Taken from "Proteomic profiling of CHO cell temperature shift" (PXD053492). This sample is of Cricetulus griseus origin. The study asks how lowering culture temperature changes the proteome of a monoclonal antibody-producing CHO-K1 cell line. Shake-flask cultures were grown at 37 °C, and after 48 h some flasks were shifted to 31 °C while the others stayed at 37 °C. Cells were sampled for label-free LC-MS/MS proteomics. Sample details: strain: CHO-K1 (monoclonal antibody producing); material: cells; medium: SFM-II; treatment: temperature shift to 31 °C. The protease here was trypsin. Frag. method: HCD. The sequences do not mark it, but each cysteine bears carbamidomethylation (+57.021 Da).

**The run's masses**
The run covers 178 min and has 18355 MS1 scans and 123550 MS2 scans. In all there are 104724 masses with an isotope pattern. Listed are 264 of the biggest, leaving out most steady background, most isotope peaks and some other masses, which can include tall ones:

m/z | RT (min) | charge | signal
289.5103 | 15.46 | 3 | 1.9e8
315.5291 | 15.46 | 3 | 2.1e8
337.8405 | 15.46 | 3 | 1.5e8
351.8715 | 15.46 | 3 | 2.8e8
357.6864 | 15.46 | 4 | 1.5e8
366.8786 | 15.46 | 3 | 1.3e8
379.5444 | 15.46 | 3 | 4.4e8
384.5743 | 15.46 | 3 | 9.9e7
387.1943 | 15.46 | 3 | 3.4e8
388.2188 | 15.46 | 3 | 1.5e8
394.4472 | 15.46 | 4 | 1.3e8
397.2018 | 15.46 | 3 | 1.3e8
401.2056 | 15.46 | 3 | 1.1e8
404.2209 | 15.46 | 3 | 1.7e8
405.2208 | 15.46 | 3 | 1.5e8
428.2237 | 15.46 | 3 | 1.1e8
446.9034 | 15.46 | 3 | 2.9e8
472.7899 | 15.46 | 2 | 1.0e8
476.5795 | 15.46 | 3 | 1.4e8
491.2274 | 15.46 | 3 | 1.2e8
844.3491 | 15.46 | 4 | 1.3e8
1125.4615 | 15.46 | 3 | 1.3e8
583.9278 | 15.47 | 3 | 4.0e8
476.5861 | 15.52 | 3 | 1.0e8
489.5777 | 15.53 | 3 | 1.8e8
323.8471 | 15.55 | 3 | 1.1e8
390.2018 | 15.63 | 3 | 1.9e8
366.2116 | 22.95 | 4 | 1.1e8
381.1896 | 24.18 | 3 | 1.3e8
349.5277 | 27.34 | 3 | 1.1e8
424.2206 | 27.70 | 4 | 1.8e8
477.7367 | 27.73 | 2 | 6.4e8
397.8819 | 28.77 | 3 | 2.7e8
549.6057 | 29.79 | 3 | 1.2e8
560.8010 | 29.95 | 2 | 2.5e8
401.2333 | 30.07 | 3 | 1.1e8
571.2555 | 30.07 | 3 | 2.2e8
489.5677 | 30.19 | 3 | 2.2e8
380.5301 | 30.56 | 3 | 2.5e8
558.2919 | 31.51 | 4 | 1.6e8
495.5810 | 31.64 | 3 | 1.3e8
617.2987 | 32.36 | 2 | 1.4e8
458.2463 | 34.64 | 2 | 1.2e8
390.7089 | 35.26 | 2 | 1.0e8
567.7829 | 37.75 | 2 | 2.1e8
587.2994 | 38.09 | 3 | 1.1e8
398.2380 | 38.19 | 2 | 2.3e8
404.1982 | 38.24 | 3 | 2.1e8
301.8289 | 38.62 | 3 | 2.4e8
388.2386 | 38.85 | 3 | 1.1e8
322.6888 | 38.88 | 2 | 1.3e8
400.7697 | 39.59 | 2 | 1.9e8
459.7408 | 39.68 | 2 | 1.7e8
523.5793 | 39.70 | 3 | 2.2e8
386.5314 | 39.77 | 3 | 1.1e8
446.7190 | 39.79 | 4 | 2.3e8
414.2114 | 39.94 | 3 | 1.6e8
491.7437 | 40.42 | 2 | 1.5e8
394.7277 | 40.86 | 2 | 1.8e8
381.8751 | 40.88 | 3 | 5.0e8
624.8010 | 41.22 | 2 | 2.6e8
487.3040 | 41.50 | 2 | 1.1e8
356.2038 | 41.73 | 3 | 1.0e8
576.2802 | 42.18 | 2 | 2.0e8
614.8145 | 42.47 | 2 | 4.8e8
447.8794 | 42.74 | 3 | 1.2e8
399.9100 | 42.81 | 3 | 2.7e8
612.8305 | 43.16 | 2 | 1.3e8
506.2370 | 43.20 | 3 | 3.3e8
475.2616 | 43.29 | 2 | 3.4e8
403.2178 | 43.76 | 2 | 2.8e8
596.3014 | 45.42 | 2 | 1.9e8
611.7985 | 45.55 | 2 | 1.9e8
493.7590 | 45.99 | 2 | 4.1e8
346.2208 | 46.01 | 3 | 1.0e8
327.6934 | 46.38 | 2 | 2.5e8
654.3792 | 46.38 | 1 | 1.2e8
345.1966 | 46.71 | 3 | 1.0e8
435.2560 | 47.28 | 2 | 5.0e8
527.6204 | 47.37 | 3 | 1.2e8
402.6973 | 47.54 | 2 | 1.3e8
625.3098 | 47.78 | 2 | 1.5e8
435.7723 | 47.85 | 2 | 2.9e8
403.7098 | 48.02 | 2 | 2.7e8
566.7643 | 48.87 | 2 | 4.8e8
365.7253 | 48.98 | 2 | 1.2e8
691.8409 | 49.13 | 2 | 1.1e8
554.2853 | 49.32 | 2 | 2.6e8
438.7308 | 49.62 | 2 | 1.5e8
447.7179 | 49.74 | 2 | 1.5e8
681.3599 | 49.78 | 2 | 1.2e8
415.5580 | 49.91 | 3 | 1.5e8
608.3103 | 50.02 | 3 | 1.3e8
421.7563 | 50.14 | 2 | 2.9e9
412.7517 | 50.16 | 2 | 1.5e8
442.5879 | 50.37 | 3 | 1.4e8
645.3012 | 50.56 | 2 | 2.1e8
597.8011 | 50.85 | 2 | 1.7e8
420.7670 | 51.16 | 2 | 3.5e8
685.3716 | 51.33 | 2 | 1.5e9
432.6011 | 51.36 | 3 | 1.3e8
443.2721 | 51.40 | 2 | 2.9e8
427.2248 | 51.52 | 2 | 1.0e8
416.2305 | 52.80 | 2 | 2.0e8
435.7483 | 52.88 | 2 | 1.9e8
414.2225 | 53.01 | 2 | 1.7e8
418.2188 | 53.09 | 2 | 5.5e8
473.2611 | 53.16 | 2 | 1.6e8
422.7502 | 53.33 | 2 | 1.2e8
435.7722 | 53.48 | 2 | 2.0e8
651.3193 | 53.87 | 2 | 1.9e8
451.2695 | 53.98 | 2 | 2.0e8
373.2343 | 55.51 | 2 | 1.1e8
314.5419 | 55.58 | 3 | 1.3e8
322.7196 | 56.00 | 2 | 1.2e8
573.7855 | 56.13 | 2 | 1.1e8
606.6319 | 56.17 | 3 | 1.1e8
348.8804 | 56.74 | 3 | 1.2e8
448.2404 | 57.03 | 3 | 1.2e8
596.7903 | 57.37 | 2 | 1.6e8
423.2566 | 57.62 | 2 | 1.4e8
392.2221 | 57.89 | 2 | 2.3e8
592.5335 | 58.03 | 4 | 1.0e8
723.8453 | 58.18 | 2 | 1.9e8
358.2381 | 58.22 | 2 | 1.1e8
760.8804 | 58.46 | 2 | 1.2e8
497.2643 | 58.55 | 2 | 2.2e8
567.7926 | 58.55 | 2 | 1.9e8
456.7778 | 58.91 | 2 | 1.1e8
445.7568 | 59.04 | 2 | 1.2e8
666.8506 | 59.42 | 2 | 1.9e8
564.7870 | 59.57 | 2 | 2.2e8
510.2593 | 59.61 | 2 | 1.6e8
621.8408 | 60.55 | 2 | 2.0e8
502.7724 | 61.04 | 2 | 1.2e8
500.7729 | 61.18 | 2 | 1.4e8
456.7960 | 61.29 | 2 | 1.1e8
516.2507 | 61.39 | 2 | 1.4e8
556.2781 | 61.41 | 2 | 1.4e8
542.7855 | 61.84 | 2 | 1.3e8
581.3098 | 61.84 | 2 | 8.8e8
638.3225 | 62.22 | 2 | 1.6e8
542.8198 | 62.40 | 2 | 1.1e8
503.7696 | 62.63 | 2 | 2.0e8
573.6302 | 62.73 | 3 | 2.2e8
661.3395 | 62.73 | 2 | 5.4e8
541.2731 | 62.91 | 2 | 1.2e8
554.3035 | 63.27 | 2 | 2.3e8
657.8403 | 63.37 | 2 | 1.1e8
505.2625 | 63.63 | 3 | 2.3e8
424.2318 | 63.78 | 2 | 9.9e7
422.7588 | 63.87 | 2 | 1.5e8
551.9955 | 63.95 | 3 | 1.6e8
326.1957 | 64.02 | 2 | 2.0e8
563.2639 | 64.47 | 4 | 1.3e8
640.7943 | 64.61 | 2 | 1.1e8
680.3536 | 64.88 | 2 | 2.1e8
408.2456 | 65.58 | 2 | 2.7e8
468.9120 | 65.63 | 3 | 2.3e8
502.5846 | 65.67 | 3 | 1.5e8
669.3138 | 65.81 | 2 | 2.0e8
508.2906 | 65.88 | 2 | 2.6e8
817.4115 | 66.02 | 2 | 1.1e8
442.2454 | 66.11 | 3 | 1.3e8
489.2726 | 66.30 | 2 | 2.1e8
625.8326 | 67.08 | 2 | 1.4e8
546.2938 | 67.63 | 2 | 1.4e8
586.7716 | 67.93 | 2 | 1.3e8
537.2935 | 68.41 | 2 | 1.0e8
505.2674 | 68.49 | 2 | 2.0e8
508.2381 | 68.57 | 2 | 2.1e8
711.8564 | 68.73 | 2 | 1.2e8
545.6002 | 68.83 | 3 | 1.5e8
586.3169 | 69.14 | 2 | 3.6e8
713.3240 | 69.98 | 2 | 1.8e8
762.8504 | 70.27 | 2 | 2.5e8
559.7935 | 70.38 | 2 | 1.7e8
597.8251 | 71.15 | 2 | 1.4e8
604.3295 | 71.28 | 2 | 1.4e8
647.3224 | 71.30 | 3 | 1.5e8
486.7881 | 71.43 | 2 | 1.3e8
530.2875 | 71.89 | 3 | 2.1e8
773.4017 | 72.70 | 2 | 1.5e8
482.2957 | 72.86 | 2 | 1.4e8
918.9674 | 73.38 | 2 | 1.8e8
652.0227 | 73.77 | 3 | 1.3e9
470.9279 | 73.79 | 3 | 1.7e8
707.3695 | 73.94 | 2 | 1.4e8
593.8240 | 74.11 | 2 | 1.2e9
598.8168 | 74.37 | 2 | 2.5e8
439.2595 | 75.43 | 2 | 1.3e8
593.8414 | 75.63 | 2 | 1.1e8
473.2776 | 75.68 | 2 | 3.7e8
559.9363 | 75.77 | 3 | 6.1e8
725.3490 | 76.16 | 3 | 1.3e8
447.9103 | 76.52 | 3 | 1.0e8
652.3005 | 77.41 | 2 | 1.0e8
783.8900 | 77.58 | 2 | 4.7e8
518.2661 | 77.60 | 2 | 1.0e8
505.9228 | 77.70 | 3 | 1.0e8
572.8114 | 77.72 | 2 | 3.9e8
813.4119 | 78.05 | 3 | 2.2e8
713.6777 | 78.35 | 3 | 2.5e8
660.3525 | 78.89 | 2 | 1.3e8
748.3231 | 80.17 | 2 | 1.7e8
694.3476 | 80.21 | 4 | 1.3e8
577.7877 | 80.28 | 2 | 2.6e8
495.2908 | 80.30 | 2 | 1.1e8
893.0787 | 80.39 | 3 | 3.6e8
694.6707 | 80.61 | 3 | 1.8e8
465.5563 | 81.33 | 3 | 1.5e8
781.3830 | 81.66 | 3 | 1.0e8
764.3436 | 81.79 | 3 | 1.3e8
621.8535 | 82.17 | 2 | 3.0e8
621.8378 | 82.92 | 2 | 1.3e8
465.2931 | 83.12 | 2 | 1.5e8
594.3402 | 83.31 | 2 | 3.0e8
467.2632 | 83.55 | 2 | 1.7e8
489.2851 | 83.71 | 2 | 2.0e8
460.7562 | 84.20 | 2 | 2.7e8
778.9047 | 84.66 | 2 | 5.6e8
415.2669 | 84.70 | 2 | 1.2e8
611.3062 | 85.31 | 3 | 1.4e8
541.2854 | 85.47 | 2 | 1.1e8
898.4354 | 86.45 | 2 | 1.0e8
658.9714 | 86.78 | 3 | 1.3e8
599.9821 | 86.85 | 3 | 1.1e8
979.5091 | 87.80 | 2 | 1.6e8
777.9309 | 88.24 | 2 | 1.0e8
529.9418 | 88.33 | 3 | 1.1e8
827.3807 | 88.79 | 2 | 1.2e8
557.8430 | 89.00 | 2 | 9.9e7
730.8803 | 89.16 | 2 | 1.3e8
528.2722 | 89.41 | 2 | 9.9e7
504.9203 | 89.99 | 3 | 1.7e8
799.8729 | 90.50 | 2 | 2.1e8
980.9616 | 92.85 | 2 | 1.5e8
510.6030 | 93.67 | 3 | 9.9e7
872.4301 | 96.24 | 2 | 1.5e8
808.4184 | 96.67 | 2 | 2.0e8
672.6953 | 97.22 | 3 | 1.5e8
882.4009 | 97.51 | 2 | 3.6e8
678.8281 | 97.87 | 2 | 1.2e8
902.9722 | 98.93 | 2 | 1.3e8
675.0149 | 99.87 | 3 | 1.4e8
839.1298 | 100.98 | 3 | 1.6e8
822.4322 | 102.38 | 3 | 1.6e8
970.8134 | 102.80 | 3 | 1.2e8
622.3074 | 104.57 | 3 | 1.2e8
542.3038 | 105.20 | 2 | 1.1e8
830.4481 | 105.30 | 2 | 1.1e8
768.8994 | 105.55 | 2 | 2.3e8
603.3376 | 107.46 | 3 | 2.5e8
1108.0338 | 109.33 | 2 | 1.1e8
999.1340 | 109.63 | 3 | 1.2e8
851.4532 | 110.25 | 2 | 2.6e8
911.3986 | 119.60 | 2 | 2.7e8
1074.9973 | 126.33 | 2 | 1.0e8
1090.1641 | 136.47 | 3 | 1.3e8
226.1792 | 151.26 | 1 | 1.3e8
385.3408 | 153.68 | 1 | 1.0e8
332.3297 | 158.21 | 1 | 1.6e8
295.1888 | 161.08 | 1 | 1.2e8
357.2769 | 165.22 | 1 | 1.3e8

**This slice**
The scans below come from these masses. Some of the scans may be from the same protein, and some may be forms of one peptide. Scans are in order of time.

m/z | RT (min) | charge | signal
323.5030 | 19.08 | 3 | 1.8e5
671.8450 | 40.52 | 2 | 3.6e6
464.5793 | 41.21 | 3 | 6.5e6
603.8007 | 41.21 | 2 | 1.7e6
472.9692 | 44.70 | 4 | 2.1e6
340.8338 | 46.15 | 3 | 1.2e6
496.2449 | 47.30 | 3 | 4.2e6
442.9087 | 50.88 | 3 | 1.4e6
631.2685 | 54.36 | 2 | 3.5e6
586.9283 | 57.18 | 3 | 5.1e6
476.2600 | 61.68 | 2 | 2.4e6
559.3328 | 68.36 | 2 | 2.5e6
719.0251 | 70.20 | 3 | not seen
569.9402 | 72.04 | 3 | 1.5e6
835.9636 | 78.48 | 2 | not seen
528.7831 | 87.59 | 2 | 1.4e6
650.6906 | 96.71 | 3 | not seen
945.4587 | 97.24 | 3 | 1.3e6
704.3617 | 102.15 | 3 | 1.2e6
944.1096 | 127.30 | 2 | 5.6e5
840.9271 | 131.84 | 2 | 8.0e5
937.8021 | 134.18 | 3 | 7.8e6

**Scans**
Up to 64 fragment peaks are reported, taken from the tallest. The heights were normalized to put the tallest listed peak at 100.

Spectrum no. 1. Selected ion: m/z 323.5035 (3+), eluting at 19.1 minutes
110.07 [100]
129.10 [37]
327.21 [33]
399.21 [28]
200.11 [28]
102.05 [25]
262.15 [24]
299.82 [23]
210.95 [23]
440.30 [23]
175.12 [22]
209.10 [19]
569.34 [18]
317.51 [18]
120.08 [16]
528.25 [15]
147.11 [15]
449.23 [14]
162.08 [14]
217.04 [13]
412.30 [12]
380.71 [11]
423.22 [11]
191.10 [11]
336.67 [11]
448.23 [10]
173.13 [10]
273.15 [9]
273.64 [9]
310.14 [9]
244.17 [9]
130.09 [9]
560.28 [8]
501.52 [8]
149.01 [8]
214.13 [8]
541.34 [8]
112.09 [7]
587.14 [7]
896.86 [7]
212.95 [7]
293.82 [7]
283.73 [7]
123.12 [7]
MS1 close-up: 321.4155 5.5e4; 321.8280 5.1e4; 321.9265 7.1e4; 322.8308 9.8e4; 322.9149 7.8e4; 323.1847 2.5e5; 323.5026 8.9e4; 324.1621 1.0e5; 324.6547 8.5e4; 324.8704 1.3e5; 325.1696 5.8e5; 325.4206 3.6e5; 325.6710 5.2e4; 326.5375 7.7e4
Fragment assignments: 147.11 = y1 +K, 310.14 = y2 +M[+31.9898], 423.22 = y3 +I, 560.28 = y4 +H, 380.71 = y6^2+ +SI, 449.23 = y7^2+ +H, 299.82 = y7^3+, 209.10 = b2 +AH, 273.64 = b5^2+ +SIH, 129.10 = y1-H2O, 130.09 = y1-NH3, 110.07 = Imm-H
Top candidate: AHSIHIM[+31.9898]K [probable, 90%]

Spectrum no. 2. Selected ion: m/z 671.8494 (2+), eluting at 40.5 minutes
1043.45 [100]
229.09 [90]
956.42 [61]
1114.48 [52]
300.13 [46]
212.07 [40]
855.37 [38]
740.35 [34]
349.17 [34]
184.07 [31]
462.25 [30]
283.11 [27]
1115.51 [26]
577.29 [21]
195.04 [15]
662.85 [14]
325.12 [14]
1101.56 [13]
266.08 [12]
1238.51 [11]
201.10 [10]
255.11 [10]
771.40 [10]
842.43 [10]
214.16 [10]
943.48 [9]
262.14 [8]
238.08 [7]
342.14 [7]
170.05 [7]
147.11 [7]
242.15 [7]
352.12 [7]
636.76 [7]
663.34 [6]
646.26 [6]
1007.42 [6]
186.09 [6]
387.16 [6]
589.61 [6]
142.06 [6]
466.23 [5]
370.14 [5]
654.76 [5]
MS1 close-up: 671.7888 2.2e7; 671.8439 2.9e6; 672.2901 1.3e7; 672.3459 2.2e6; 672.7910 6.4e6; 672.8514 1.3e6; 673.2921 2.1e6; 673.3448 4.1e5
Fragment assignments: 771.40 = y7, 842.43 = y8 +A, 943.48 = y9 +T, 1101.56 = y11 +GT, 242.15 = b2 +QL, 214.16 = a2, 662.85 = parent-H2O^2+, 663.34 = parent-NH3^2+
Top candidate: QLGTTATPAPETR [favoured, 65%] or anything else [outside chance, 35%]
Likely co-fragmented peptide: NNASTDYDLSDK, charge 2, m/z 671.79; its peaks: 147.11 = y1, 229.09 = b2, 262.14 = y2, 300.13 = b3, 349.17 = y3, 387.16 = b4, 462.25 = y4, 577.29 = y5, 740.35 = y6, 956.42 = y8

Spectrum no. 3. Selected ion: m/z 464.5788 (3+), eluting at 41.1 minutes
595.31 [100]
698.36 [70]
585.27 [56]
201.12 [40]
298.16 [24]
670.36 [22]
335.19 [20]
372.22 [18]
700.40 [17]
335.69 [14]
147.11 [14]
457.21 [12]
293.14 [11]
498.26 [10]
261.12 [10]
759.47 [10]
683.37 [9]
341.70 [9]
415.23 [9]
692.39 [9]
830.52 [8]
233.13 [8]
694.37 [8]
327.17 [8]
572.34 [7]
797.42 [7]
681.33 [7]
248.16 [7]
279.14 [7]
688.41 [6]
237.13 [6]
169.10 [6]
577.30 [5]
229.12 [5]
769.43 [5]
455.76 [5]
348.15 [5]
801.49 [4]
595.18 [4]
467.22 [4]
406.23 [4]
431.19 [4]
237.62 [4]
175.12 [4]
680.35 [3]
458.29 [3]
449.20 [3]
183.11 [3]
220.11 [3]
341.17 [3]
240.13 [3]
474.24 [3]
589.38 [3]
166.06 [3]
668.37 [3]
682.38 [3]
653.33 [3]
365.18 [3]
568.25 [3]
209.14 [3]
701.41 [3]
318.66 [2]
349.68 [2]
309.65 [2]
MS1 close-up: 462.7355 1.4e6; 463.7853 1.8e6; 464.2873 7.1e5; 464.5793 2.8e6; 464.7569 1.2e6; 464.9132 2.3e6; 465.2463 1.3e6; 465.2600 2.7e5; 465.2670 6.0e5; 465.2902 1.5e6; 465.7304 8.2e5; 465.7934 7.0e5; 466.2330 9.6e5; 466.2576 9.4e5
Fragment assignments: 147.11 = y1 +K, 248.16 = y2 +T, 335.19 = y3 +S, 498.26 = y4 +Y, 595.31 = y5 +P, 298.16 = y5^2+, 694.37 = y6 +V, 457.21 = b4, 585.27 = b5 +Q, 293.14 = b5^2+, 698.36 = b6 +L, 349.68 = b6^2+, 797.42 = b7 +V, 577.30 = y5-H2O, 220.11 = b4-H2O^2+, 568.25 = b5-NH3, 680.35 = b6-H2O, 681.33 = b6-NH3, 341.17 = b6-NH3^2+, 670.36 = a6, 769.43 = a7, 233.13 = internal PY-CO, 261.12 = internal PY, 348.15 = internal PYS, 449.20 = internal PYST
Top candidate: QRGDQLVPYSTK [secure, 99%]

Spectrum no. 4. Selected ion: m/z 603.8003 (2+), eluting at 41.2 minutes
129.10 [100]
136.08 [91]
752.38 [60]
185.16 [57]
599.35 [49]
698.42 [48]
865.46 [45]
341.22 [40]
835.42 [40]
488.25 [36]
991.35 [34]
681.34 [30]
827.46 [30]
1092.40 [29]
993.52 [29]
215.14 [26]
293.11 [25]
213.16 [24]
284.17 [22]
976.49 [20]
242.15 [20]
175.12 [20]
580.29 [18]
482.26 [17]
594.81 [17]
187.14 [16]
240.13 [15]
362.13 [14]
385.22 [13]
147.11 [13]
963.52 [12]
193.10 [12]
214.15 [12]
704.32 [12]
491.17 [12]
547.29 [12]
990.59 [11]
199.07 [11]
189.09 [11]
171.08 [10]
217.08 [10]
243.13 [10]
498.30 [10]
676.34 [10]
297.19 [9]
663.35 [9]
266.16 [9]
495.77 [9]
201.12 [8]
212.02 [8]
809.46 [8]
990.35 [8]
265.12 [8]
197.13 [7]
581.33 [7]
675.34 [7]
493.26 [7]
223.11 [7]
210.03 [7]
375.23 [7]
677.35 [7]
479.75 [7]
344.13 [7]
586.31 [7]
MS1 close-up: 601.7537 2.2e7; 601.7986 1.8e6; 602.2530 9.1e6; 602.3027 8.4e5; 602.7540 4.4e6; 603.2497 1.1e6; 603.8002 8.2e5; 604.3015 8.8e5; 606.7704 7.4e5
Fragment assignments: 147.11 = y1 +K, 284.17 = y2 +H, 385.22 = y3 +T, 498.30 = y4 +L, 599.35 = y5 +T, 698.42 = y6 +V, 827.46 = y7 +E, 495.77 = y8^2+ +Y, 217.08 = b2 +ES, 129.10 = y1-H2O, 266.16 = y2-H2O, 581.33 = y5-H2O, 809.46 = y7-H2O, 199.07 = b2-H2O, 362.13 = b3-H2O, 491.17 = b4-H2O, 189.09 = a2, 136.08 = Imm-Y
Top candidate: ESYEVTLTHK [secure, 99%]
Likely co-fragmented peptide: VIQIATSSSTAK, charge 2, m/z 603.34; its peaks: 213.16 = b2, 341.22 = b3, 493.26 = y5, 580.29 = y6, 681.34 = y7, 752.38 = y8, 865.46 = y9, 993.52 = y10

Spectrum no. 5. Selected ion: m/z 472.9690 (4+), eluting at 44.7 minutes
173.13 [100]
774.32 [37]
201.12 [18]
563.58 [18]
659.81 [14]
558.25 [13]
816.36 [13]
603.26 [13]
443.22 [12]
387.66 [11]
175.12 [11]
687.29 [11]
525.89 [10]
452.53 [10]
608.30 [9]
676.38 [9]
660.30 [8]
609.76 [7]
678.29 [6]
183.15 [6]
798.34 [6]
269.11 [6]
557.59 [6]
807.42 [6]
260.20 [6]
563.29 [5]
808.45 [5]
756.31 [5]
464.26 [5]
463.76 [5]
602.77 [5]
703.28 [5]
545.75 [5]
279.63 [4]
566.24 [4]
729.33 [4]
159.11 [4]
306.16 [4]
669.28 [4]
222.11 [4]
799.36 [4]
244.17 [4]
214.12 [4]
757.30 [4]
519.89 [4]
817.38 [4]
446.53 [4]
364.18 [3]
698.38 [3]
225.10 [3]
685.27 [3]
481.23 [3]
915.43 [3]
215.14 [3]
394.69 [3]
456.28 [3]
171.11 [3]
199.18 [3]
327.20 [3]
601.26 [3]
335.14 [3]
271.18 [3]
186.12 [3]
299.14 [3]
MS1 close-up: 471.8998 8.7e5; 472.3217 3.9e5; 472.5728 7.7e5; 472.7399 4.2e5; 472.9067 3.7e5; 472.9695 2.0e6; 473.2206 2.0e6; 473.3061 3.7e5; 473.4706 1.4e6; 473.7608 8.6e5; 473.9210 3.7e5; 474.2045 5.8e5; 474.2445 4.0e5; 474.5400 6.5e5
Fragment assignments: 175.12 = y1 +R, 306.16 = y2 +M, 443.22 = y3 +H, 222.11 = y3^2+, 558.25 = y4 +D, 279.63 = y4^2+, 687.29 = y5 +E, 774.32 = y6 +S, 387.66 = y6^2+, 566.24 = y11^2+, 609.76 = y12^2+ +S, 678.29 = y13^2+ +H, 452.53 = y13^3+, 525.89 = y15^3+ +GY, 563.58 = y16^3+ +L, 201.12 = b2 +SL, 669.28 = y5-H2O, 335.14 = y5-H2O^2+, 756.31 = y6-H2O, 757.30 = y6-NH3, 173.13 = a2, 171.11 = internal LG, 225.10 = internal HS, 269.11 = internal HM
Top candidate: SLLGYHSGGGSVSEDHMR [secure, 99%]

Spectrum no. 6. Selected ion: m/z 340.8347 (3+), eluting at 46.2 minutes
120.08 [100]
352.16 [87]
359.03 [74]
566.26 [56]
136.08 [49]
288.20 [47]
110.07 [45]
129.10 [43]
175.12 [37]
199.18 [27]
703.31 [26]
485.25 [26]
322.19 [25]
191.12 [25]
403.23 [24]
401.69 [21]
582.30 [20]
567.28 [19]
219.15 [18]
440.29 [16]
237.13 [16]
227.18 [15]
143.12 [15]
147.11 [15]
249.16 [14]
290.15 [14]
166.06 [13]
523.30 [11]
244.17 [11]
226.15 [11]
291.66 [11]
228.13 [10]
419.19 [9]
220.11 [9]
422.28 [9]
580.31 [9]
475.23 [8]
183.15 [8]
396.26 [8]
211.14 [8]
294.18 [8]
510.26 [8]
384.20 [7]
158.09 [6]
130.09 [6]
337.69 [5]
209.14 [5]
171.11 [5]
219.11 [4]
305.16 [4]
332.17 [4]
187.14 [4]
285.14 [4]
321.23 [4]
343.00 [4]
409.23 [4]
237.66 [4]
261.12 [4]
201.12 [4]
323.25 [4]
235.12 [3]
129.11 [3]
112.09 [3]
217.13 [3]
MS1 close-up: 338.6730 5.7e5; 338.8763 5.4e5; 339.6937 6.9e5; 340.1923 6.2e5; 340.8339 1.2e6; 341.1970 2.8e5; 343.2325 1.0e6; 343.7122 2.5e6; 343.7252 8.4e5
Fragment assignments: 175.12 = y1 +R, 290.15 = y2 +D, 419.19 = y3 +E, 566.26 = y4 +F, 703.31 = y5 +H, 352.16 = y5^2+, 401.69 = y6^2+ +V, 475.23 = y7^2+ +F, 219.11 = b2 +AF, 158.09 = y1-NH3, 191.12 = a2, 110.07 = Imm-H, 112.09 = Imm-R-NH3, 120.08 = Imm-F, 129.11 = Imm-R
Top candidate: AFVHFEDR [secure, 99%]

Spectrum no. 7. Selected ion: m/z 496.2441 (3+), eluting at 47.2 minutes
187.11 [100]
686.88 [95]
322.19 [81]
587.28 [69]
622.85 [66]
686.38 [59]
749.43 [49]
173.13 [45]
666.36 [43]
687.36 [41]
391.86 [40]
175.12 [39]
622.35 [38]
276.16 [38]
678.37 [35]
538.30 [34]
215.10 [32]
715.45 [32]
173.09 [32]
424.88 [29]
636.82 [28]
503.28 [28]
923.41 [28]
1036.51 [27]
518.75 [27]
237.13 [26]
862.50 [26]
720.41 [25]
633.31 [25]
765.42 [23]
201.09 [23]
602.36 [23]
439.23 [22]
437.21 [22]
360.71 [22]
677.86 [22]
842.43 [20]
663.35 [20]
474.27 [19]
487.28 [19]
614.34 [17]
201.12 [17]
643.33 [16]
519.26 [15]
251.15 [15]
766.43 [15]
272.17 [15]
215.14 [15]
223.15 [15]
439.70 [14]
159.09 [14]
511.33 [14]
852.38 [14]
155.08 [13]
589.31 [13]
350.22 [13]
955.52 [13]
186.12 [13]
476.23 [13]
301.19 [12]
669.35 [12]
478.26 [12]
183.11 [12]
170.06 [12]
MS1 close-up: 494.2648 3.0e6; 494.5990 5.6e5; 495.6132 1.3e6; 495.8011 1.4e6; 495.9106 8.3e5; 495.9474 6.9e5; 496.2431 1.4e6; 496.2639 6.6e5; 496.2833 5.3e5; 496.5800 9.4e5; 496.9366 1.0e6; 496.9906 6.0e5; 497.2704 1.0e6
Fragment assignments: 175.12 = y1 +R, 322.19 = y2 +F, 437.21 = y3 +D, 923.41 = y7, 1036.51 = y8 +I, 518.75 = y8^2+, 587.28 = y9^2+ +H, 391.86 = y9^3+, 636.82 = y10^2+ +V, 424.88 = y10^3+, 215.10 = b2 +DV, 187.11 = a2, 350.22 = internal VHI
Top candidate: DVVHIDNEKDFR [secure, 99%]

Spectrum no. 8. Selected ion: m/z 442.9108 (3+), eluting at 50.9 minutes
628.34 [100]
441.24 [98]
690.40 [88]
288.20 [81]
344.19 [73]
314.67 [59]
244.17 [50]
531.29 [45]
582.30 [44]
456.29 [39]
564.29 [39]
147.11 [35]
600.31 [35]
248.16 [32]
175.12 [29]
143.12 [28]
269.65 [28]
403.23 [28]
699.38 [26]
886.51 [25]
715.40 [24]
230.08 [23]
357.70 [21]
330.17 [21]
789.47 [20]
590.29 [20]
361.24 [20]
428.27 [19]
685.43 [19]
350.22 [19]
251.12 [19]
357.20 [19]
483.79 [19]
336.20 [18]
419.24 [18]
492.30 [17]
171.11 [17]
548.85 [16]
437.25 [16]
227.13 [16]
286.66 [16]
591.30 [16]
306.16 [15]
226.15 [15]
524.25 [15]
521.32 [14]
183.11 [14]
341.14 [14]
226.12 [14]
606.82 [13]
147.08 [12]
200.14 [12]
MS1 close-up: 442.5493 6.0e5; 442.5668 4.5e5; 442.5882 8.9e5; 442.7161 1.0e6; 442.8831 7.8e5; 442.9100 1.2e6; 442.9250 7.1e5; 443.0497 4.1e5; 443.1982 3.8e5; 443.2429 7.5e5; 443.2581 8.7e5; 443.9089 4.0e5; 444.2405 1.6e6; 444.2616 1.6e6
Fragment assignments: 175.12 = y1 +R, 288.20 = y2 +I, 403.23 = y3 +D, 531.29 = y4 +Q, 628.34 = y5 +P, 314.67 = y5^2+, 350.22 = b3 +VLH, 437.25 = b4 +S, 600.31 = b5 +Y, 699.38 = b6 +V, 306.16 = y5-NH3^2+, 419.24 = b4-H2O, 582.30 = b5-H2O, 341.14 = internal PQD
Top candidate: VLHSYVPQDIR [secure, 99%]

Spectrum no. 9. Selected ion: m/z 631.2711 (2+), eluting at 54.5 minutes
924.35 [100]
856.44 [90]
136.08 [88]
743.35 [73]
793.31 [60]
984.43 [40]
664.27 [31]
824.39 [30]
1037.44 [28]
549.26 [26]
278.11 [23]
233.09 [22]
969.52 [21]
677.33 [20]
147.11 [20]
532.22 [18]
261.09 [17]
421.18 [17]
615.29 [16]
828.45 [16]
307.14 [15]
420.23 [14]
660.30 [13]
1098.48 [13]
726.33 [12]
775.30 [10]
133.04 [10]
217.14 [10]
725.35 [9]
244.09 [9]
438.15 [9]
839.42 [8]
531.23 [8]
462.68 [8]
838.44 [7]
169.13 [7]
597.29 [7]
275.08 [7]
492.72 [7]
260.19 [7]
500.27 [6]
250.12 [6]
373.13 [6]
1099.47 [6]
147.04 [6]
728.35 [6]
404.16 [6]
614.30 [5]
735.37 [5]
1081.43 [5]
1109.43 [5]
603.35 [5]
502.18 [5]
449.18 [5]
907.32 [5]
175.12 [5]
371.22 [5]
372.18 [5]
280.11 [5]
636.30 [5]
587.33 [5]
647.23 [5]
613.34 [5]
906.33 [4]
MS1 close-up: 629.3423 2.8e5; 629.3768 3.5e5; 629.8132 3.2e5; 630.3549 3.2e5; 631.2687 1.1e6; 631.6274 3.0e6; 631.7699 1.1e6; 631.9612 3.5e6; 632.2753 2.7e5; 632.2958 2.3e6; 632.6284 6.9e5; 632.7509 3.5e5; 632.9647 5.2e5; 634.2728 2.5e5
Fragment assignments: 147.11 = y1 +K, 260.19 = y2 +L, 420.23 = y3 +C, 549.26 = y4 +E, 677.33 = y5 +Q, 824.39 = y6 +F, 984.43 = y7 +C, 492.72 = y7^2+, 1098.48 = y8 +N, 278.11 = b2 +YN, 438.15 = b3 +C, 660.30 = y5-NH3, 1081.43 = y8-NH3, 261.09 = b2-NH3, 250.12 = a2, 133.04 = Imm-C(cam), 136.08 = Imm-Y
Top candidate: YNCFQECLK [secure, 99%]
Likely co-fragmented peptide: KLEEDQIIMEDQNCK, charge 3, m/z 631.63; its peaks: 307.14 = y2, 421.18 = y3, 664.27 = y5, 743.35 = b6, 793.31 = y6, 856.44 = b7, 924.35 = y7, 969.52 = b8, 1037.44 = y8

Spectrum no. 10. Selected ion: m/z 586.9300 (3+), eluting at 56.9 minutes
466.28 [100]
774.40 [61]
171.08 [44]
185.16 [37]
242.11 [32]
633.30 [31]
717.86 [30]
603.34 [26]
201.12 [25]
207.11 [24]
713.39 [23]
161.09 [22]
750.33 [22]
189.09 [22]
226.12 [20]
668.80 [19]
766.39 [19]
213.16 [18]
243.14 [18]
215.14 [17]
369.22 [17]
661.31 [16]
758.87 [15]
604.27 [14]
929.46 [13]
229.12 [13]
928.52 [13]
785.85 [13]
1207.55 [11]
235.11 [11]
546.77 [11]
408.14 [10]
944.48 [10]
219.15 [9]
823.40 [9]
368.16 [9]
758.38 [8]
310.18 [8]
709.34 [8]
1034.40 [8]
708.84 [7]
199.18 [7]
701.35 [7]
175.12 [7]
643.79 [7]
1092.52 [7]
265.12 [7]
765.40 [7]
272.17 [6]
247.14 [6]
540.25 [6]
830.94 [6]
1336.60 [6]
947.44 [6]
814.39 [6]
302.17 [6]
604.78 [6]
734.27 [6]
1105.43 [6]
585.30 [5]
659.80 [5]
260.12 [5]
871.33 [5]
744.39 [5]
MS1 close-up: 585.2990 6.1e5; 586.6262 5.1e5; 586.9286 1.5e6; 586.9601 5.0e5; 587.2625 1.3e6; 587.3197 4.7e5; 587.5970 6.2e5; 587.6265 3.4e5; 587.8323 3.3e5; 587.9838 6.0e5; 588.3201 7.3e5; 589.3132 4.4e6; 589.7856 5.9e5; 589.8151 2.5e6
Fragment assignments: 175.12 = y1 +R, 272.17 = y2 +P, 369.22 = y3 +P, 466.28 = y4 +P, 603.34 = y5 +H, 302.17 = y5^2+, 766.39 = y6 +Y, 929.46 = y7 +Y, 1092.52 = y8 +Y, 546.77 = y8^2+, 1207.55 = y9 +D, 1336.60 = y10 +E, 668.80 = y10^2+, 750.33 = y11^2+ +Y, 785.85 = y12^2+ +A, 189.09 = b2 +ST, 260.12 = b3 +A, 659.80 = y10-H2O^2+, 171.08 = b2-H2O, 242.11 = b3-H2O, 161.09 = a2, 207.11 = internal AY-CO, 235.11 = internal AY, 408.14 = internal YED
Top candidate: STAYEDYYYHPPPR [secure, 99%]

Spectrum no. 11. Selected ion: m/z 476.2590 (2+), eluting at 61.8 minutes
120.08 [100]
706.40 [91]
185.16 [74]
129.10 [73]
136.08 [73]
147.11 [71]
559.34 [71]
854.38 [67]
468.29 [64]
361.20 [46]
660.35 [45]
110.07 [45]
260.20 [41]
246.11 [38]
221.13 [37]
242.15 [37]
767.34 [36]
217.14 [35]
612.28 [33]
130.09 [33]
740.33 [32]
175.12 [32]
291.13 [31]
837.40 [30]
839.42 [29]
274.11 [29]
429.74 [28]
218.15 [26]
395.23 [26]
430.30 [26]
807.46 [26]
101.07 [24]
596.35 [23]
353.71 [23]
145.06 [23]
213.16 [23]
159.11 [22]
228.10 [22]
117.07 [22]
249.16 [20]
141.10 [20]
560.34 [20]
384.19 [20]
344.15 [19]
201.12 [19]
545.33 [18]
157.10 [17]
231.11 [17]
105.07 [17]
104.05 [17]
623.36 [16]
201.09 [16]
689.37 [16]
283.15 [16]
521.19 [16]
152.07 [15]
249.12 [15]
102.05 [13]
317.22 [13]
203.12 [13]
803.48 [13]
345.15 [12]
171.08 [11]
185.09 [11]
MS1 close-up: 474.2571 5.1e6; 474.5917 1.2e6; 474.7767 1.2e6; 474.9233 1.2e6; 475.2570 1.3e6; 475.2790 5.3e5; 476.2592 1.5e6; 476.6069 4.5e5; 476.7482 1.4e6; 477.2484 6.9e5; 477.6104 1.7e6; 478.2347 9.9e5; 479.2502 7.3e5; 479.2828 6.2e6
Fragment assignments: 147.11 = y1 +K, 260.20 = y2 +L, 430.30 = y4 +AV, 559.34 = y5 +E, 706.40 = y6 +F, 353.71 = y6^2+, 807.46 = y7 +T, 145.06 = b2 +GS, 246.11 = b3 +T, 129.10 = y1-H2O, 130.09 = y1-NH3, 395.23 = y7-H2O^2+, 228.10 = b3-H2O, 117.07 = a2, 102.05 = Imm-E, 120.08 = Imm-F
Top candidate: GSTFEAVLK [secure, 99%]

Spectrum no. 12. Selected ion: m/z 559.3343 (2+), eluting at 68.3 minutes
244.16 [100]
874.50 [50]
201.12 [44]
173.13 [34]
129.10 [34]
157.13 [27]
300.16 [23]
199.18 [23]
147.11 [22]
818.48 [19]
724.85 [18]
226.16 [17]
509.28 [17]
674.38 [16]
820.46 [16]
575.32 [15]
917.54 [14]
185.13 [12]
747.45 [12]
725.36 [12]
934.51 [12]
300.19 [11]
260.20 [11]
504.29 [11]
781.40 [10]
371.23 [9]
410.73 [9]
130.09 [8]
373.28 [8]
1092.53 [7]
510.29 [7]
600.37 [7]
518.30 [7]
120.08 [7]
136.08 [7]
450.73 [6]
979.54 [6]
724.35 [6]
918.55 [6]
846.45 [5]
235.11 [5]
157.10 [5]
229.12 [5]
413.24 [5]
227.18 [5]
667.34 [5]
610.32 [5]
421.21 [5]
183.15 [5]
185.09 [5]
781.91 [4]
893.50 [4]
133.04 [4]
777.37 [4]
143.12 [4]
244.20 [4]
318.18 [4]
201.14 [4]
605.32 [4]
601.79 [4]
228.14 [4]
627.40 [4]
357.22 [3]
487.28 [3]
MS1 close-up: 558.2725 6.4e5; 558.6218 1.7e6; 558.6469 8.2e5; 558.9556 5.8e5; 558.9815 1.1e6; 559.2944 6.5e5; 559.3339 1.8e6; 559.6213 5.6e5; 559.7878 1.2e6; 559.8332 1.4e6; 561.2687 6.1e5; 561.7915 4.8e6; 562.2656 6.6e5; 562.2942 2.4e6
Fragment assignments: 147.11 = y1 +K, 244.16 = y2 +P, 487.28 = y4 +KD, 600.37 = y5 +L, 747.45 = y6 +F, 818.48 = y7 +A, 917.54 = y8 +V, 201.12 = b2 +SL, 300.19 = b3 +V, 371.23 = b4 +A, 518.30 = b5 +F, 874.50 = b8 +LKD, 129.10 = y1-H2O, 130.09 = y1-NH3, 226.16 = y2-H2O, 173.13 = a2, 120.08 = Imm-F
Top candidate: SLVAFLKDPK [secure, 99%]

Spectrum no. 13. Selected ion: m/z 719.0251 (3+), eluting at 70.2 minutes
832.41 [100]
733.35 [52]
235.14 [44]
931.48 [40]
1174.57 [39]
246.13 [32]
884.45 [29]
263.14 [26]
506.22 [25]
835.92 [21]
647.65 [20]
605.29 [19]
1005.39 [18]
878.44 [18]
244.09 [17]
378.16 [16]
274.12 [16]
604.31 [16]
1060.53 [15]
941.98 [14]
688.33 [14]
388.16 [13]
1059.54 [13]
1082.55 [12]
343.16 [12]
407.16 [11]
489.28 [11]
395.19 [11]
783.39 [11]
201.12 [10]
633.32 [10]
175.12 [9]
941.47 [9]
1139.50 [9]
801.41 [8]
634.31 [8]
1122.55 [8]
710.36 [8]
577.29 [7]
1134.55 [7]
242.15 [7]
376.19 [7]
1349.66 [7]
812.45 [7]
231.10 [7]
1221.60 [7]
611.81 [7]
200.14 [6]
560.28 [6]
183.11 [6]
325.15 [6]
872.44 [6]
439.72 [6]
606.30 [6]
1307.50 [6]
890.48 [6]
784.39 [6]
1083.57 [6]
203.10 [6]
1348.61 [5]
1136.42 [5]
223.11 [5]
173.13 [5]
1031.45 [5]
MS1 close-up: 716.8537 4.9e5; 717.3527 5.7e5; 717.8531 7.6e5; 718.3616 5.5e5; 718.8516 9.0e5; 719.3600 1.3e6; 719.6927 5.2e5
Fragment assignments: 577.29 = y5, 634.31 = y6 +G, 878.44 = y8 +PF, 439.72 = y8^2+, 1122.55 = y10 +PF, 835.92 = y15^2+, 884.45 = y16^2+ +P, 941.47 = y17^2+ +N, 274.12 = b2 +CL, 388.16 = b3 +N, 246.13 = a2, 941.98 = y17^2+ iso1
Top candidate: CLNPPPKPEPFPFGQSSQK [probable, 90%]

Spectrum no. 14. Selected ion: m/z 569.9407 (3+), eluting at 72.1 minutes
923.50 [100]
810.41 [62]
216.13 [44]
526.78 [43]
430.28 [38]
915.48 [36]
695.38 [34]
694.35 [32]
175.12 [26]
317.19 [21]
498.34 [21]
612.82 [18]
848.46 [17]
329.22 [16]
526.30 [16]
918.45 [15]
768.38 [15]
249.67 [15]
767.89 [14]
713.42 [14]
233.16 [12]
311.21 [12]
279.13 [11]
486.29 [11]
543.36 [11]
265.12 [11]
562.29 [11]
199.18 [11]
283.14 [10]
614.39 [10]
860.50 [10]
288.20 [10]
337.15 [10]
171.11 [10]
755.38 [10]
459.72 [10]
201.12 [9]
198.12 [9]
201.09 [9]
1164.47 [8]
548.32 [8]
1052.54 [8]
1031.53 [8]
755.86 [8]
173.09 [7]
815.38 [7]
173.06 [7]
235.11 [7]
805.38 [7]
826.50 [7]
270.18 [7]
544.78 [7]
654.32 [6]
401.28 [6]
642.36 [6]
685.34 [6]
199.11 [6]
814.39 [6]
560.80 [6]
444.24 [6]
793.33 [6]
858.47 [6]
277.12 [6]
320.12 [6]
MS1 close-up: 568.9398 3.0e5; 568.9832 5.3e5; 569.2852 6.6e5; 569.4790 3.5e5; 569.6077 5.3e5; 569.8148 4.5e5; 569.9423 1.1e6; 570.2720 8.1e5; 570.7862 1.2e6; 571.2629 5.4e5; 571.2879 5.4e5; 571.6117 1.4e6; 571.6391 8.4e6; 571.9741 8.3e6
Fragment assignments: 175.12 = y1 +R, 317.19 = y3 +AA, 430.28 = y4 +L, 543.36 = y5 +L, 614.39 = y6 +A, 858.47 = y8 +ED, 915.48 = y9 +G, 1052.54 = y10 +H, 526.78 = y10^2+, 562.29 = y11^2+ +A, 612.82 = y12^2+ +T, 694.35 = y13^2+ +Y, 173.06 = b2 +GD, 320.12 = b3 +F, 685.34 = y13-H2O^2+
Top candidate: GDFYTAHGEDALLAAR isolated at M+1 [probable, 90%]

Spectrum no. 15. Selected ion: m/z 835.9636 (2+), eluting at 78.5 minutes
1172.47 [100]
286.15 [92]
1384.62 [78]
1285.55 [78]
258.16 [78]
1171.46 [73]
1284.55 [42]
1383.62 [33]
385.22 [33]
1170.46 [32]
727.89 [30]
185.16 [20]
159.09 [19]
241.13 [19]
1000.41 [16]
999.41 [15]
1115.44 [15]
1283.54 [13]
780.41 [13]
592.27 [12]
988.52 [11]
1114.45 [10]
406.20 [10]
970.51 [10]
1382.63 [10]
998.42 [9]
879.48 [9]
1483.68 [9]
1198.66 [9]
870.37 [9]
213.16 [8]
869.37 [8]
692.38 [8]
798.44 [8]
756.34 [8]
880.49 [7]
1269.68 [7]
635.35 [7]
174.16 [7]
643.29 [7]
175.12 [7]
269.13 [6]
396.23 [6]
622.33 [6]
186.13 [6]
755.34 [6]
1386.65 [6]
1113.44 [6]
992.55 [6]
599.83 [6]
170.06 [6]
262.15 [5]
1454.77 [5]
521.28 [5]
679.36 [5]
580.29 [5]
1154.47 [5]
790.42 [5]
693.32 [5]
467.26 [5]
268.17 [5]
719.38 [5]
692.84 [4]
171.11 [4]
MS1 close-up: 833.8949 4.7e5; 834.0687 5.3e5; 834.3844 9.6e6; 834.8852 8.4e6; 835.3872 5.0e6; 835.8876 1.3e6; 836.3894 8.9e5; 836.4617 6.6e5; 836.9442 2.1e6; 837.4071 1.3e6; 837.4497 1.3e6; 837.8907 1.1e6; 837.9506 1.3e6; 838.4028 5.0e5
Fragment assignments: 622.33 = b6, 719.38 = b7 +P, 790.42 = b8 +A, 988.52 = b10 +PT, 1198.66 = b12 +PL, 599.83 = b12^2+, 1269.68 = b13 +A, 635.35 = b13^2+, 692.38 = b14^2+ +N, 1454.77 = b15 +A, 727.89 = b15^2+, 268.17 = b3-H2O, 467.26 = b5-H2O, 970.51 = b10-H2O
Top candidate: ATLAQHPAPTPLANAVV [probable, 85%] or anything else [outside chance, 15%]

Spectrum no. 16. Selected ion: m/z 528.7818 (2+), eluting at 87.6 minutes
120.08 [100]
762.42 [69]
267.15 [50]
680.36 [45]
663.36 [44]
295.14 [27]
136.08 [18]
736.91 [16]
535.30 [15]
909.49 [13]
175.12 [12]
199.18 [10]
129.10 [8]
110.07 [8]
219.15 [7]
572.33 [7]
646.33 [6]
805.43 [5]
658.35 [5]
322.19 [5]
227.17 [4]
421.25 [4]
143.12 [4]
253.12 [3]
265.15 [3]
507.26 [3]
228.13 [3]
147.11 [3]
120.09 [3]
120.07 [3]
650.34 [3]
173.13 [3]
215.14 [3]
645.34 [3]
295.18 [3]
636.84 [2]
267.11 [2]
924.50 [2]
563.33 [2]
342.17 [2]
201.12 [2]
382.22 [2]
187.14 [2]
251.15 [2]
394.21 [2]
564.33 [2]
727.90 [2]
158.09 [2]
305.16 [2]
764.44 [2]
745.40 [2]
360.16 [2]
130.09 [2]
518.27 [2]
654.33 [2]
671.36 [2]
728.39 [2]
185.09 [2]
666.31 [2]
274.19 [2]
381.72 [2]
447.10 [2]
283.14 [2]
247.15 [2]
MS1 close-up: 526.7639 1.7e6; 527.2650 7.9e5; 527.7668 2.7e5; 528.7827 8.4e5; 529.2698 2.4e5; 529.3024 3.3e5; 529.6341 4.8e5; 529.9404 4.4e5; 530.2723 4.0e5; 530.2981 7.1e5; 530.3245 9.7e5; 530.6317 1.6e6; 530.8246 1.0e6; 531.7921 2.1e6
Fragment assignments: 175.12 = y1 +R, 322.19 = y2 +F, 421.25 = y3 +V, 535.30 = y4 +N, 663.36 = y5 +Q, 762.42 = y6 +V, 381.72 = y6^2+, 909.49 = y7 +F, 295.14 = b2 +FF, 394.21 = b3 +V, 158.09 = y1-NH3, 305.16 = y2-NH3, 518.27 = y4-NH3, 646.33 = y5-NH3, 745.40 = y6-NH3, 267.15 = a2, 219.15 = internal FV-CO, 228.13 = internal VQ, 247.15 = internal FV, 342.17 = internal VQN, 120.08 = Imm-F
Top candidate: FFVQNVFR [secure, 99%]

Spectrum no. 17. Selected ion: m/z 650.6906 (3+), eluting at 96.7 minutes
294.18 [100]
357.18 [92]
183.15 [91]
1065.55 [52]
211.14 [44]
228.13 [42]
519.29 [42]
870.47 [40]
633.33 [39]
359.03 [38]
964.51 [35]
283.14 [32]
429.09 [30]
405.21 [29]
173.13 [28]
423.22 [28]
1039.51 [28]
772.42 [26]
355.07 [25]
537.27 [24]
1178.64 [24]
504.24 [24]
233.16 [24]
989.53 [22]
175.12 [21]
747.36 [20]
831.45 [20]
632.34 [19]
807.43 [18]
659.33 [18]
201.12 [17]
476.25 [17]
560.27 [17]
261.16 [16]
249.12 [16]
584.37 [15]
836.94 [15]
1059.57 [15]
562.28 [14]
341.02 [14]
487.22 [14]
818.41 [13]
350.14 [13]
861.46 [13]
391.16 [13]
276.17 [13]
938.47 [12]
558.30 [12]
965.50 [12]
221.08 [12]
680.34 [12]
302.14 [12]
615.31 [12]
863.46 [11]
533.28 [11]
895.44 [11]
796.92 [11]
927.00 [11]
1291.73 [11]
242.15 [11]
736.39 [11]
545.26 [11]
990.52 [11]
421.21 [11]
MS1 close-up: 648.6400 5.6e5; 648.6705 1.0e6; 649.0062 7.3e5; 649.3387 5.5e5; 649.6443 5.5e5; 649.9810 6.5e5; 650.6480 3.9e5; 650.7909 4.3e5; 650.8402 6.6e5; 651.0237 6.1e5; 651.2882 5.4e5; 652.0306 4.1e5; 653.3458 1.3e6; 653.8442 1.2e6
Fragment assignments: 294.18 = y2 +FK, 519.29 = y4 +PQ, 863.46 = y7 +SEK, 964.51 = y8 +T, 1065.55 = y9 +T, 533.28 = y9^2+, 1178.64 = y10 +L, 1291.73 = y11 +L, 796.92 = y14^2+ +SDV, 870.47 = y15^2+ +F, 927.00 = y16^2+ +L, 211.14 = b2 +PL, 560.27 = b5 +FSD, 659.33 = b6 +V, 772.42 = b7 +L, 276.17 = y2-H2O, 405.21 = y3-NH3, 423.22 = y7-H2O^2+, 861.46 = y15-H2O^2+, 183.15 = a2, 233.16 = internal LF-CO, 261.16 = internal LF, 302.14 = internal SDV, 350.14 = internal FSD
Top candidate: PLFSDVLLTTSEKPQFK [secure, 99%]

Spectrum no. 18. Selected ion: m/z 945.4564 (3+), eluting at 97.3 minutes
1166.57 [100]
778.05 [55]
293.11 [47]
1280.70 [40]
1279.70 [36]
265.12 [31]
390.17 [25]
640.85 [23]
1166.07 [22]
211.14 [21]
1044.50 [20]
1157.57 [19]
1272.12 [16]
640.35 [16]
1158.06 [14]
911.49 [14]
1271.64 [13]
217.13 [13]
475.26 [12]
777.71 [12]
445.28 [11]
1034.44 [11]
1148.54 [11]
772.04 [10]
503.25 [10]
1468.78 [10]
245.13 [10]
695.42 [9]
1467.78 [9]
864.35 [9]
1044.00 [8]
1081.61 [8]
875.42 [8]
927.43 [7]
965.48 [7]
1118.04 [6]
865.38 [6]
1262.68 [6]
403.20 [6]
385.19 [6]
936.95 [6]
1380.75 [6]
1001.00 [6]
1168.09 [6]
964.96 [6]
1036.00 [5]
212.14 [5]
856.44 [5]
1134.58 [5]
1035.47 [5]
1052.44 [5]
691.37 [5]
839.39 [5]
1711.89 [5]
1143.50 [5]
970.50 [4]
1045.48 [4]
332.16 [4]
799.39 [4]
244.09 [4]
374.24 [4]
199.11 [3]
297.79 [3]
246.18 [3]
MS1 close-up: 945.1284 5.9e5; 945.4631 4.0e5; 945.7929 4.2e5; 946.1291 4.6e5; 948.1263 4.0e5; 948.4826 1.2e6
Fragment assignments: 246.18 = y2 +VK, 374.24 = y3 +Q, 445.28 = y4 +A, 695.42 = y6 +HI, 911.49 = y8 +TD, 1081.61 = y10 +GI, 1279.70 = y12 +PT, 640.35 = y12^2+, 1380.75 = y13 +T, 1467.78 = y14 +S, 856.44 = y16^2+ +N[+0.9840]E, 965.48 = y18^2+ +SM, 1001.00 = y19^2+ +A, 1044.50 = y20^2+ +S, 1118.04 = y21^2+ +F, 1166.57 = y22^2+ +P, 1271.64 = y24^2+ +PI, 293.11 = b2 +YE, 390.17 = b3 +P, 503.25 = b4 +I, 1262.68 = y12-NH3, 1036.00 = y20-NH3^2+, 1157.57 = y22-H2O^2+, 1158.06 = y22-NH3^2+, 265.12 = a2, 475.26 = a4, 199.11 = internal TP, 211.14 = internal PI, 217.13 = internal PF-CO, 245.13 = internal PF, 332.16 = internal PFS, 403.20 = internal PFSA, 212.14 = internal PI iso1, 640.85 = y12^2+ iso1, 1280.70 = y12 iso1, 1468.78 = y14 iso1
Top candidate: YEPIPFSASMN[+0.9840]ESTPTGITDHIAQVK [probable, 90%]

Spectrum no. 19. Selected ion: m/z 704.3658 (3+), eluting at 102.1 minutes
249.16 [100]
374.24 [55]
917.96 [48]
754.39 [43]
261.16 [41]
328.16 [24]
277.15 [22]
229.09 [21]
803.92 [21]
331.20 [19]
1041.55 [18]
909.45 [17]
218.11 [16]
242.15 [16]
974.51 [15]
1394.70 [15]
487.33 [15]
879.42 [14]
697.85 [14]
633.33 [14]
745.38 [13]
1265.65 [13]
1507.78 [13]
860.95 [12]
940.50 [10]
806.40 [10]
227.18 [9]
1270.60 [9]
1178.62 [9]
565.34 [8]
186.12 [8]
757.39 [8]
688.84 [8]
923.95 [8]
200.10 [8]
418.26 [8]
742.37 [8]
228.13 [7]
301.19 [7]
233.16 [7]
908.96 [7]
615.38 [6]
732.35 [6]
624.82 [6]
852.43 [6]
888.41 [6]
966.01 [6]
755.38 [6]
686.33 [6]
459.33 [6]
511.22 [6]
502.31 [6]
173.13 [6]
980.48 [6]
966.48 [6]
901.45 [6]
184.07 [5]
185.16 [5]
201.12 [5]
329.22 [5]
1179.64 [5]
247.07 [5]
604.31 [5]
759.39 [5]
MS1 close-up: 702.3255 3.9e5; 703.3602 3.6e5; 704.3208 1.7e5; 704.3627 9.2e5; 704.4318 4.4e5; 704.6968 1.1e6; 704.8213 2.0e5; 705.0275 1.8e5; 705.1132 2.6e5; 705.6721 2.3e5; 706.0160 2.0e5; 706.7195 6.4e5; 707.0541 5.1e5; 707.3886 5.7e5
Fragment assignments: 418.26 = y4, 565.34 = y5 +F, 940.50 = y8 +DFI, 1041.55 = y9 +T, 1178.62 = y10 +H, 1265.65 = y11 +S, 633.33 = y11^2+, 1394.70 = y12 +E, 697.85 = y12^2+, 1507.78 = y13 +I, 754.39 = y13^2+, 803.92 = y14^2+ +V, 860.95 = y15^2+ +N, 917.96 = y16^2+ +N, 974.51 = y17^2+ +L, 277.15 = b2 +YL, 604.31 = b5 +NNV, 329.22 = y3-H2O, 201.12 = y4-NH3^2+, 331.20 = y6-NH3^2+, 624.82 = y11-NH3^2+, 688.84 = y12-H2O^2+, 745.38 = y13-H2O^2+, 852.43 = y15-NH3^2+, 908.96 = y16-H2O^2+, 909.45 = y16-NH3^2+, 966.01 = y17-NH3^2+, 249.16 = a2, 228.13 = internal LN, 229.09 = internal NN, 233.16 = internal FI-CO, 261.16 = internal FI, 328.16 = internal NNV
Top candidate: YLNNVIESHTDFIFATVK [secure, 99%]

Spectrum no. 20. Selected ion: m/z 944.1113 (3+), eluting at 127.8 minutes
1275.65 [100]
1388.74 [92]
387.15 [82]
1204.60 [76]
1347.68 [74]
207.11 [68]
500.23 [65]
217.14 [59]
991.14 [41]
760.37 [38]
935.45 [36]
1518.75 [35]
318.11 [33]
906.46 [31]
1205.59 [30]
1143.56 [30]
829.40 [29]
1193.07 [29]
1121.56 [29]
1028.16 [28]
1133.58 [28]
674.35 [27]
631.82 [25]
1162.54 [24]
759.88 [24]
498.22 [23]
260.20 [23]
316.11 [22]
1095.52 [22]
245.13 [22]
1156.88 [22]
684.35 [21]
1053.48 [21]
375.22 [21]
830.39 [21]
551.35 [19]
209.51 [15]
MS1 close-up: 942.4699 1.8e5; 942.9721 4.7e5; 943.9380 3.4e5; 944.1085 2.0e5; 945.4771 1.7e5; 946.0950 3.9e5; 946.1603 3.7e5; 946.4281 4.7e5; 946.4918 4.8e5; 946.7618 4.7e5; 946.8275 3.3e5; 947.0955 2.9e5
Fragment assignments: none
Top candidate: unidentified

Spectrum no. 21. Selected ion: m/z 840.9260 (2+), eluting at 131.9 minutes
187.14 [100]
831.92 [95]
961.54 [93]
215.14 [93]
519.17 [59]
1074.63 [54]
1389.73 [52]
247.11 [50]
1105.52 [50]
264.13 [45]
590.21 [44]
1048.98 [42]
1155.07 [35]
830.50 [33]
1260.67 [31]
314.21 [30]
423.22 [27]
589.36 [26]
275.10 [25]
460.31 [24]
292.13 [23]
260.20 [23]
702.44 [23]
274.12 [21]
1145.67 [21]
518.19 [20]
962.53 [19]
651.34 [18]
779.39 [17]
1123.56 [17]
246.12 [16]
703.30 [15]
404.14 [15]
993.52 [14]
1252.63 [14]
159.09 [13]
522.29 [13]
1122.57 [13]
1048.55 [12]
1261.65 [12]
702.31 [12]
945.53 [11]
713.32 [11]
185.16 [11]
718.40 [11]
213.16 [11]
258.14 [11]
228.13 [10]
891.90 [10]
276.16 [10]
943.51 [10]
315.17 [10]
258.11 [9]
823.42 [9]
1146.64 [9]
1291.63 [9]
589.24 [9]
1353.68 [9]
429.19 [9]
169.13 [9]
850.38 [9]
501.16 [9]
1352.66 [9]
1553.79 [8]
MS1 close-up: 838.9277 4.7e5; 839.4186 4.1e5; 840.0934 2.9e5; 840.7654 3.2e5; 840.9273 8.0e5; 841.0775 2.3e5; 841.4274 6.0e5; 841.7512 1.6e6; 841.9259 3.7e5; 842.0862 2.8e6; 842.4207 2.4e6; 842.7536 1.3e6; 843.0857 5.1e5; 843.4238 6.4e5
Fragment assignments: 260.20 = y2 +LK, 460.31 = y4 +SI, 589.36 = y5 +E, 702.44 = y6 +L, 830.50 = y7 +Q, 961.54 = y8 +M, 1074.63 = y9 +L, 1145.67 = y10 +A, 1260.67 = y11 +D, 1389.73 = y12 +E, 292.13 = b2 +QY, 274.12 = b2-H2O, 275.10 = b2-NH3, 404.14 = b3-NH3, 518.19 = b4-H2O, 519.17 = b4-NH3, 590.21 = b5-NH3, 702.31 = b6-H2O, 703.30 = b6-NH3, 264.13 = a2, 831.92 = parent-H2O^2+, 314.21 = internal SIL
Top candidate: QYEDALMQLESILK [secure, 99%]

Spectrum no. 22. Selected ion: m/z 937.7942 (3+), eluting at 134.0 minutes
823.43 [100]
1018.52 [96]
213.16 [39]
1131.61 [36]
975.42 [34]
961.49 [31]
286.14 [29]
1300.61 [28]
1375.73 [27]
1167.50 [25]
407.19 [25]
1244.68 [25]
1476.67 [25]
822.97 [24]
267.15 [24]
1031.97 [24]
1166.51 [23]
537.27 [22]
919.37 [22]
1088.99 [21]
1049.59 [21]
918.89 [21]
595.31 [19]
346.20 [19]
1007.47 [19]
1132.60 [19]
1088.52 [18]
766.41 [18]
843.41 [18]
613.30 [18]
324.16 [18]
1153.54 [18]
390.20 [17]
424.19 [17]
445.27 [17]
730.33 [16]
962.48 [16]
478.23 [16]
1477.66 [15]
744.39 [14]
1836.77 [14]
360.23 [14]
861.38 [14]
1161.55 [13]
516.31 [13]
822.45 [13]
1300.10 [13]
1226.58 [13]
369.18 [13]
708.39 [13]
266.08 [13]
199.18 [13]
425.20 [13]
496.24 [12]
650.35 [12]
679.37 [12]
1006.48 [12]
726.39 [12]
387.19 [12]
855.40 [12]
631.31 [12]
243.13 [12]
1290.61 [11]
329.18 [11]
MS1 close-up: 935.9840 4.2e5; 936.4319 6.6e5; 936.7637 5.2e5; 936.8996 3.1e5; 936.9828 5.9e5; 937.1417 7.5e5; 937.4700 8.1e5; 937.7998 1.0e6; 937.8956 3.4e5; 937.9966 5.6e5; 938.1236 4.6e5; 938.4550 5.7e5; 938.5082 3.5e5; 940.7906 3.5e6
Fragment assignments: 1161.55 = y9, 1290.61 = y10 +E, 1476.67 = y12 +GE, 861.38 = y14^2+ +NM, 1836.77 = y15 +D, 918.89 = y15^2+, 975.42 = y16^2+ +L, 1031.97 = y17^2+ +I, 1088.52 = y18^2+ +L, 1226.58 = y20^2+ +FE, 1300.10 = y21^2+ +F, 213.16 = b2 +VI, 360.23 = b3 +F, 730.33 = y12-NH3^2+, 390.20 = internal FEL, 424.19 = internal FFE, 537.27 = internal IFFE, 1300.61 = y21^2+ iso1
Top candidate: VIFFELILDNMGEEAQEQEDWKK [probable, 90%]
Likely co-fragmented peptide: DGILSDEIYCPPETAVLLGSYAVQAK, charge 3, m/z 937.13; its peaks: 286.14 = b3, 445.27 = y4, 516.31 = y5, 679.37 = y6, 766.41 = y7, 823.43 = y8, 843.41 = b8, 1006.48 = b9, 1049.59 = y10, 1166.51 = b10

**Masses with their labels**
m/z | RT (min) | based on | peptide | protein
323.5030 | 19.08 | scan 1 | AHSIHIM[+31.9898]K | 60S ribosomal protein L18a (A0A061IJV0)
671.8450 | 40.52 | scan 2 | QLGTTATPAPETR (uncertain) | Rab32, if the peptide is right
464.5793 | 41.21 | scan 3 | QRGDQLVPYSTK | Tmem43
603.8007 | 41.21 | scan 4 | ESYEVTLTHK | Ociad1
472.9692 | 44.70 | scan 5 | SLLGYHSGGGSVSEDHMR | Cytochrome P450 20A1 isoform X3 (A0A9J7F765)
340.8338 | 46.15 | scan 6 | AFVHFEDR | Hnrnpr
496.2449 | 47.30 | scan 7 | DVVHIDNEKDFR | Protein disulfide-isomerase A5 (A0A061I5T5)
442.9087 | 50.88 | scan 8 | VLHSYVPQDIR | Nsun4
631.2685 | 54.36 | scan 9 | YNCFQECLK | Iars1
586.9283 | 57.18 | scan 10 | STAYEDYYYHPPPR | Hnrnpr
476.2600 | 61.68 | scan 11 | GSTFEAVLK | Rab32
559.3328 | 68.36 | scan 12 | SLVAFLKDPK | Protein disulfide-isomerase A5 (A0A061I5T5)
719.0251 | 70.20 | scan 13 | CLNPPPKPEPFPFGQSSQK | GRAM domain-containing protein 3 (G3H1B1)
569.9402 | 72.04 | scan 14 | GDFYTAHGEDALLAAR isolated at M+1 | Msh2
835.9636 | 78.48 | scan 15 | ATLAQHPAPTPLANAVV | Myg1
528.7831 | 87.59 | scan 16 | FFVQNVFR | Iars1
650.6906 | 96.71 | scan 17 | PLFSDVLLTTSEKPQFK | PX domain-containing protein kinase-like protein (A0A061IMA2)
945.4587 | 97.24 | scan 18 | YEPIPFSASMN[+0.9840]ESTPTGITDHIAQVK | a variant or close relative of Ociad1
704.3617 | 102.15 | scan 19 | YLNNVIESHTDFIFATVK | Iars1
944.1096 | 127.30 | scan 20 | not assigned | -
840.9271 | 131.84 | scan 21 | QYEDALMQLESILK | Cytochrome P450 20A1 isoform X3 (A0A9J7F765)
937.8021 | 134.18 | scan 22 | VIFFELILDNMGEEAQEQEDWKK | Tmed5

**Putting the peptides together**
- Scans 4 and 18: 2 peptides of OCIA domain-containing protein 1 (Ociad1, G3IEB4) or of its close relatives.
- Scans 5 and 21: 2 peptides of Cytochrome P450 20A1 isoform X3 (LOC100768685, A0A9J7F765). These scans cover residues 114-131 and 231-244 of its 470 residues.
- Scans 6 and 10: 2 peptides of Heterogeneous nuclear ribonucleoprotein Q (Hnrnpr, G3HIP2). These scans cover residues 377-384 and 428-441 of its 633 residues.
- Scans 7 and 12: 2 peptides of Protein disulfide-isomerase A5 (H671_4g11747, A0A061I5T5). These scans cover residues 188-197 and 210-221 of its 577 residues.
- Scans 9, 16 and 19: 3 peptides of Isoleucine--tRNA ligase, cytoplasmic (Iars1, G3HP24). These scans cover residues 25-33, 662-669 and 1021-1038 of its 1262 residues.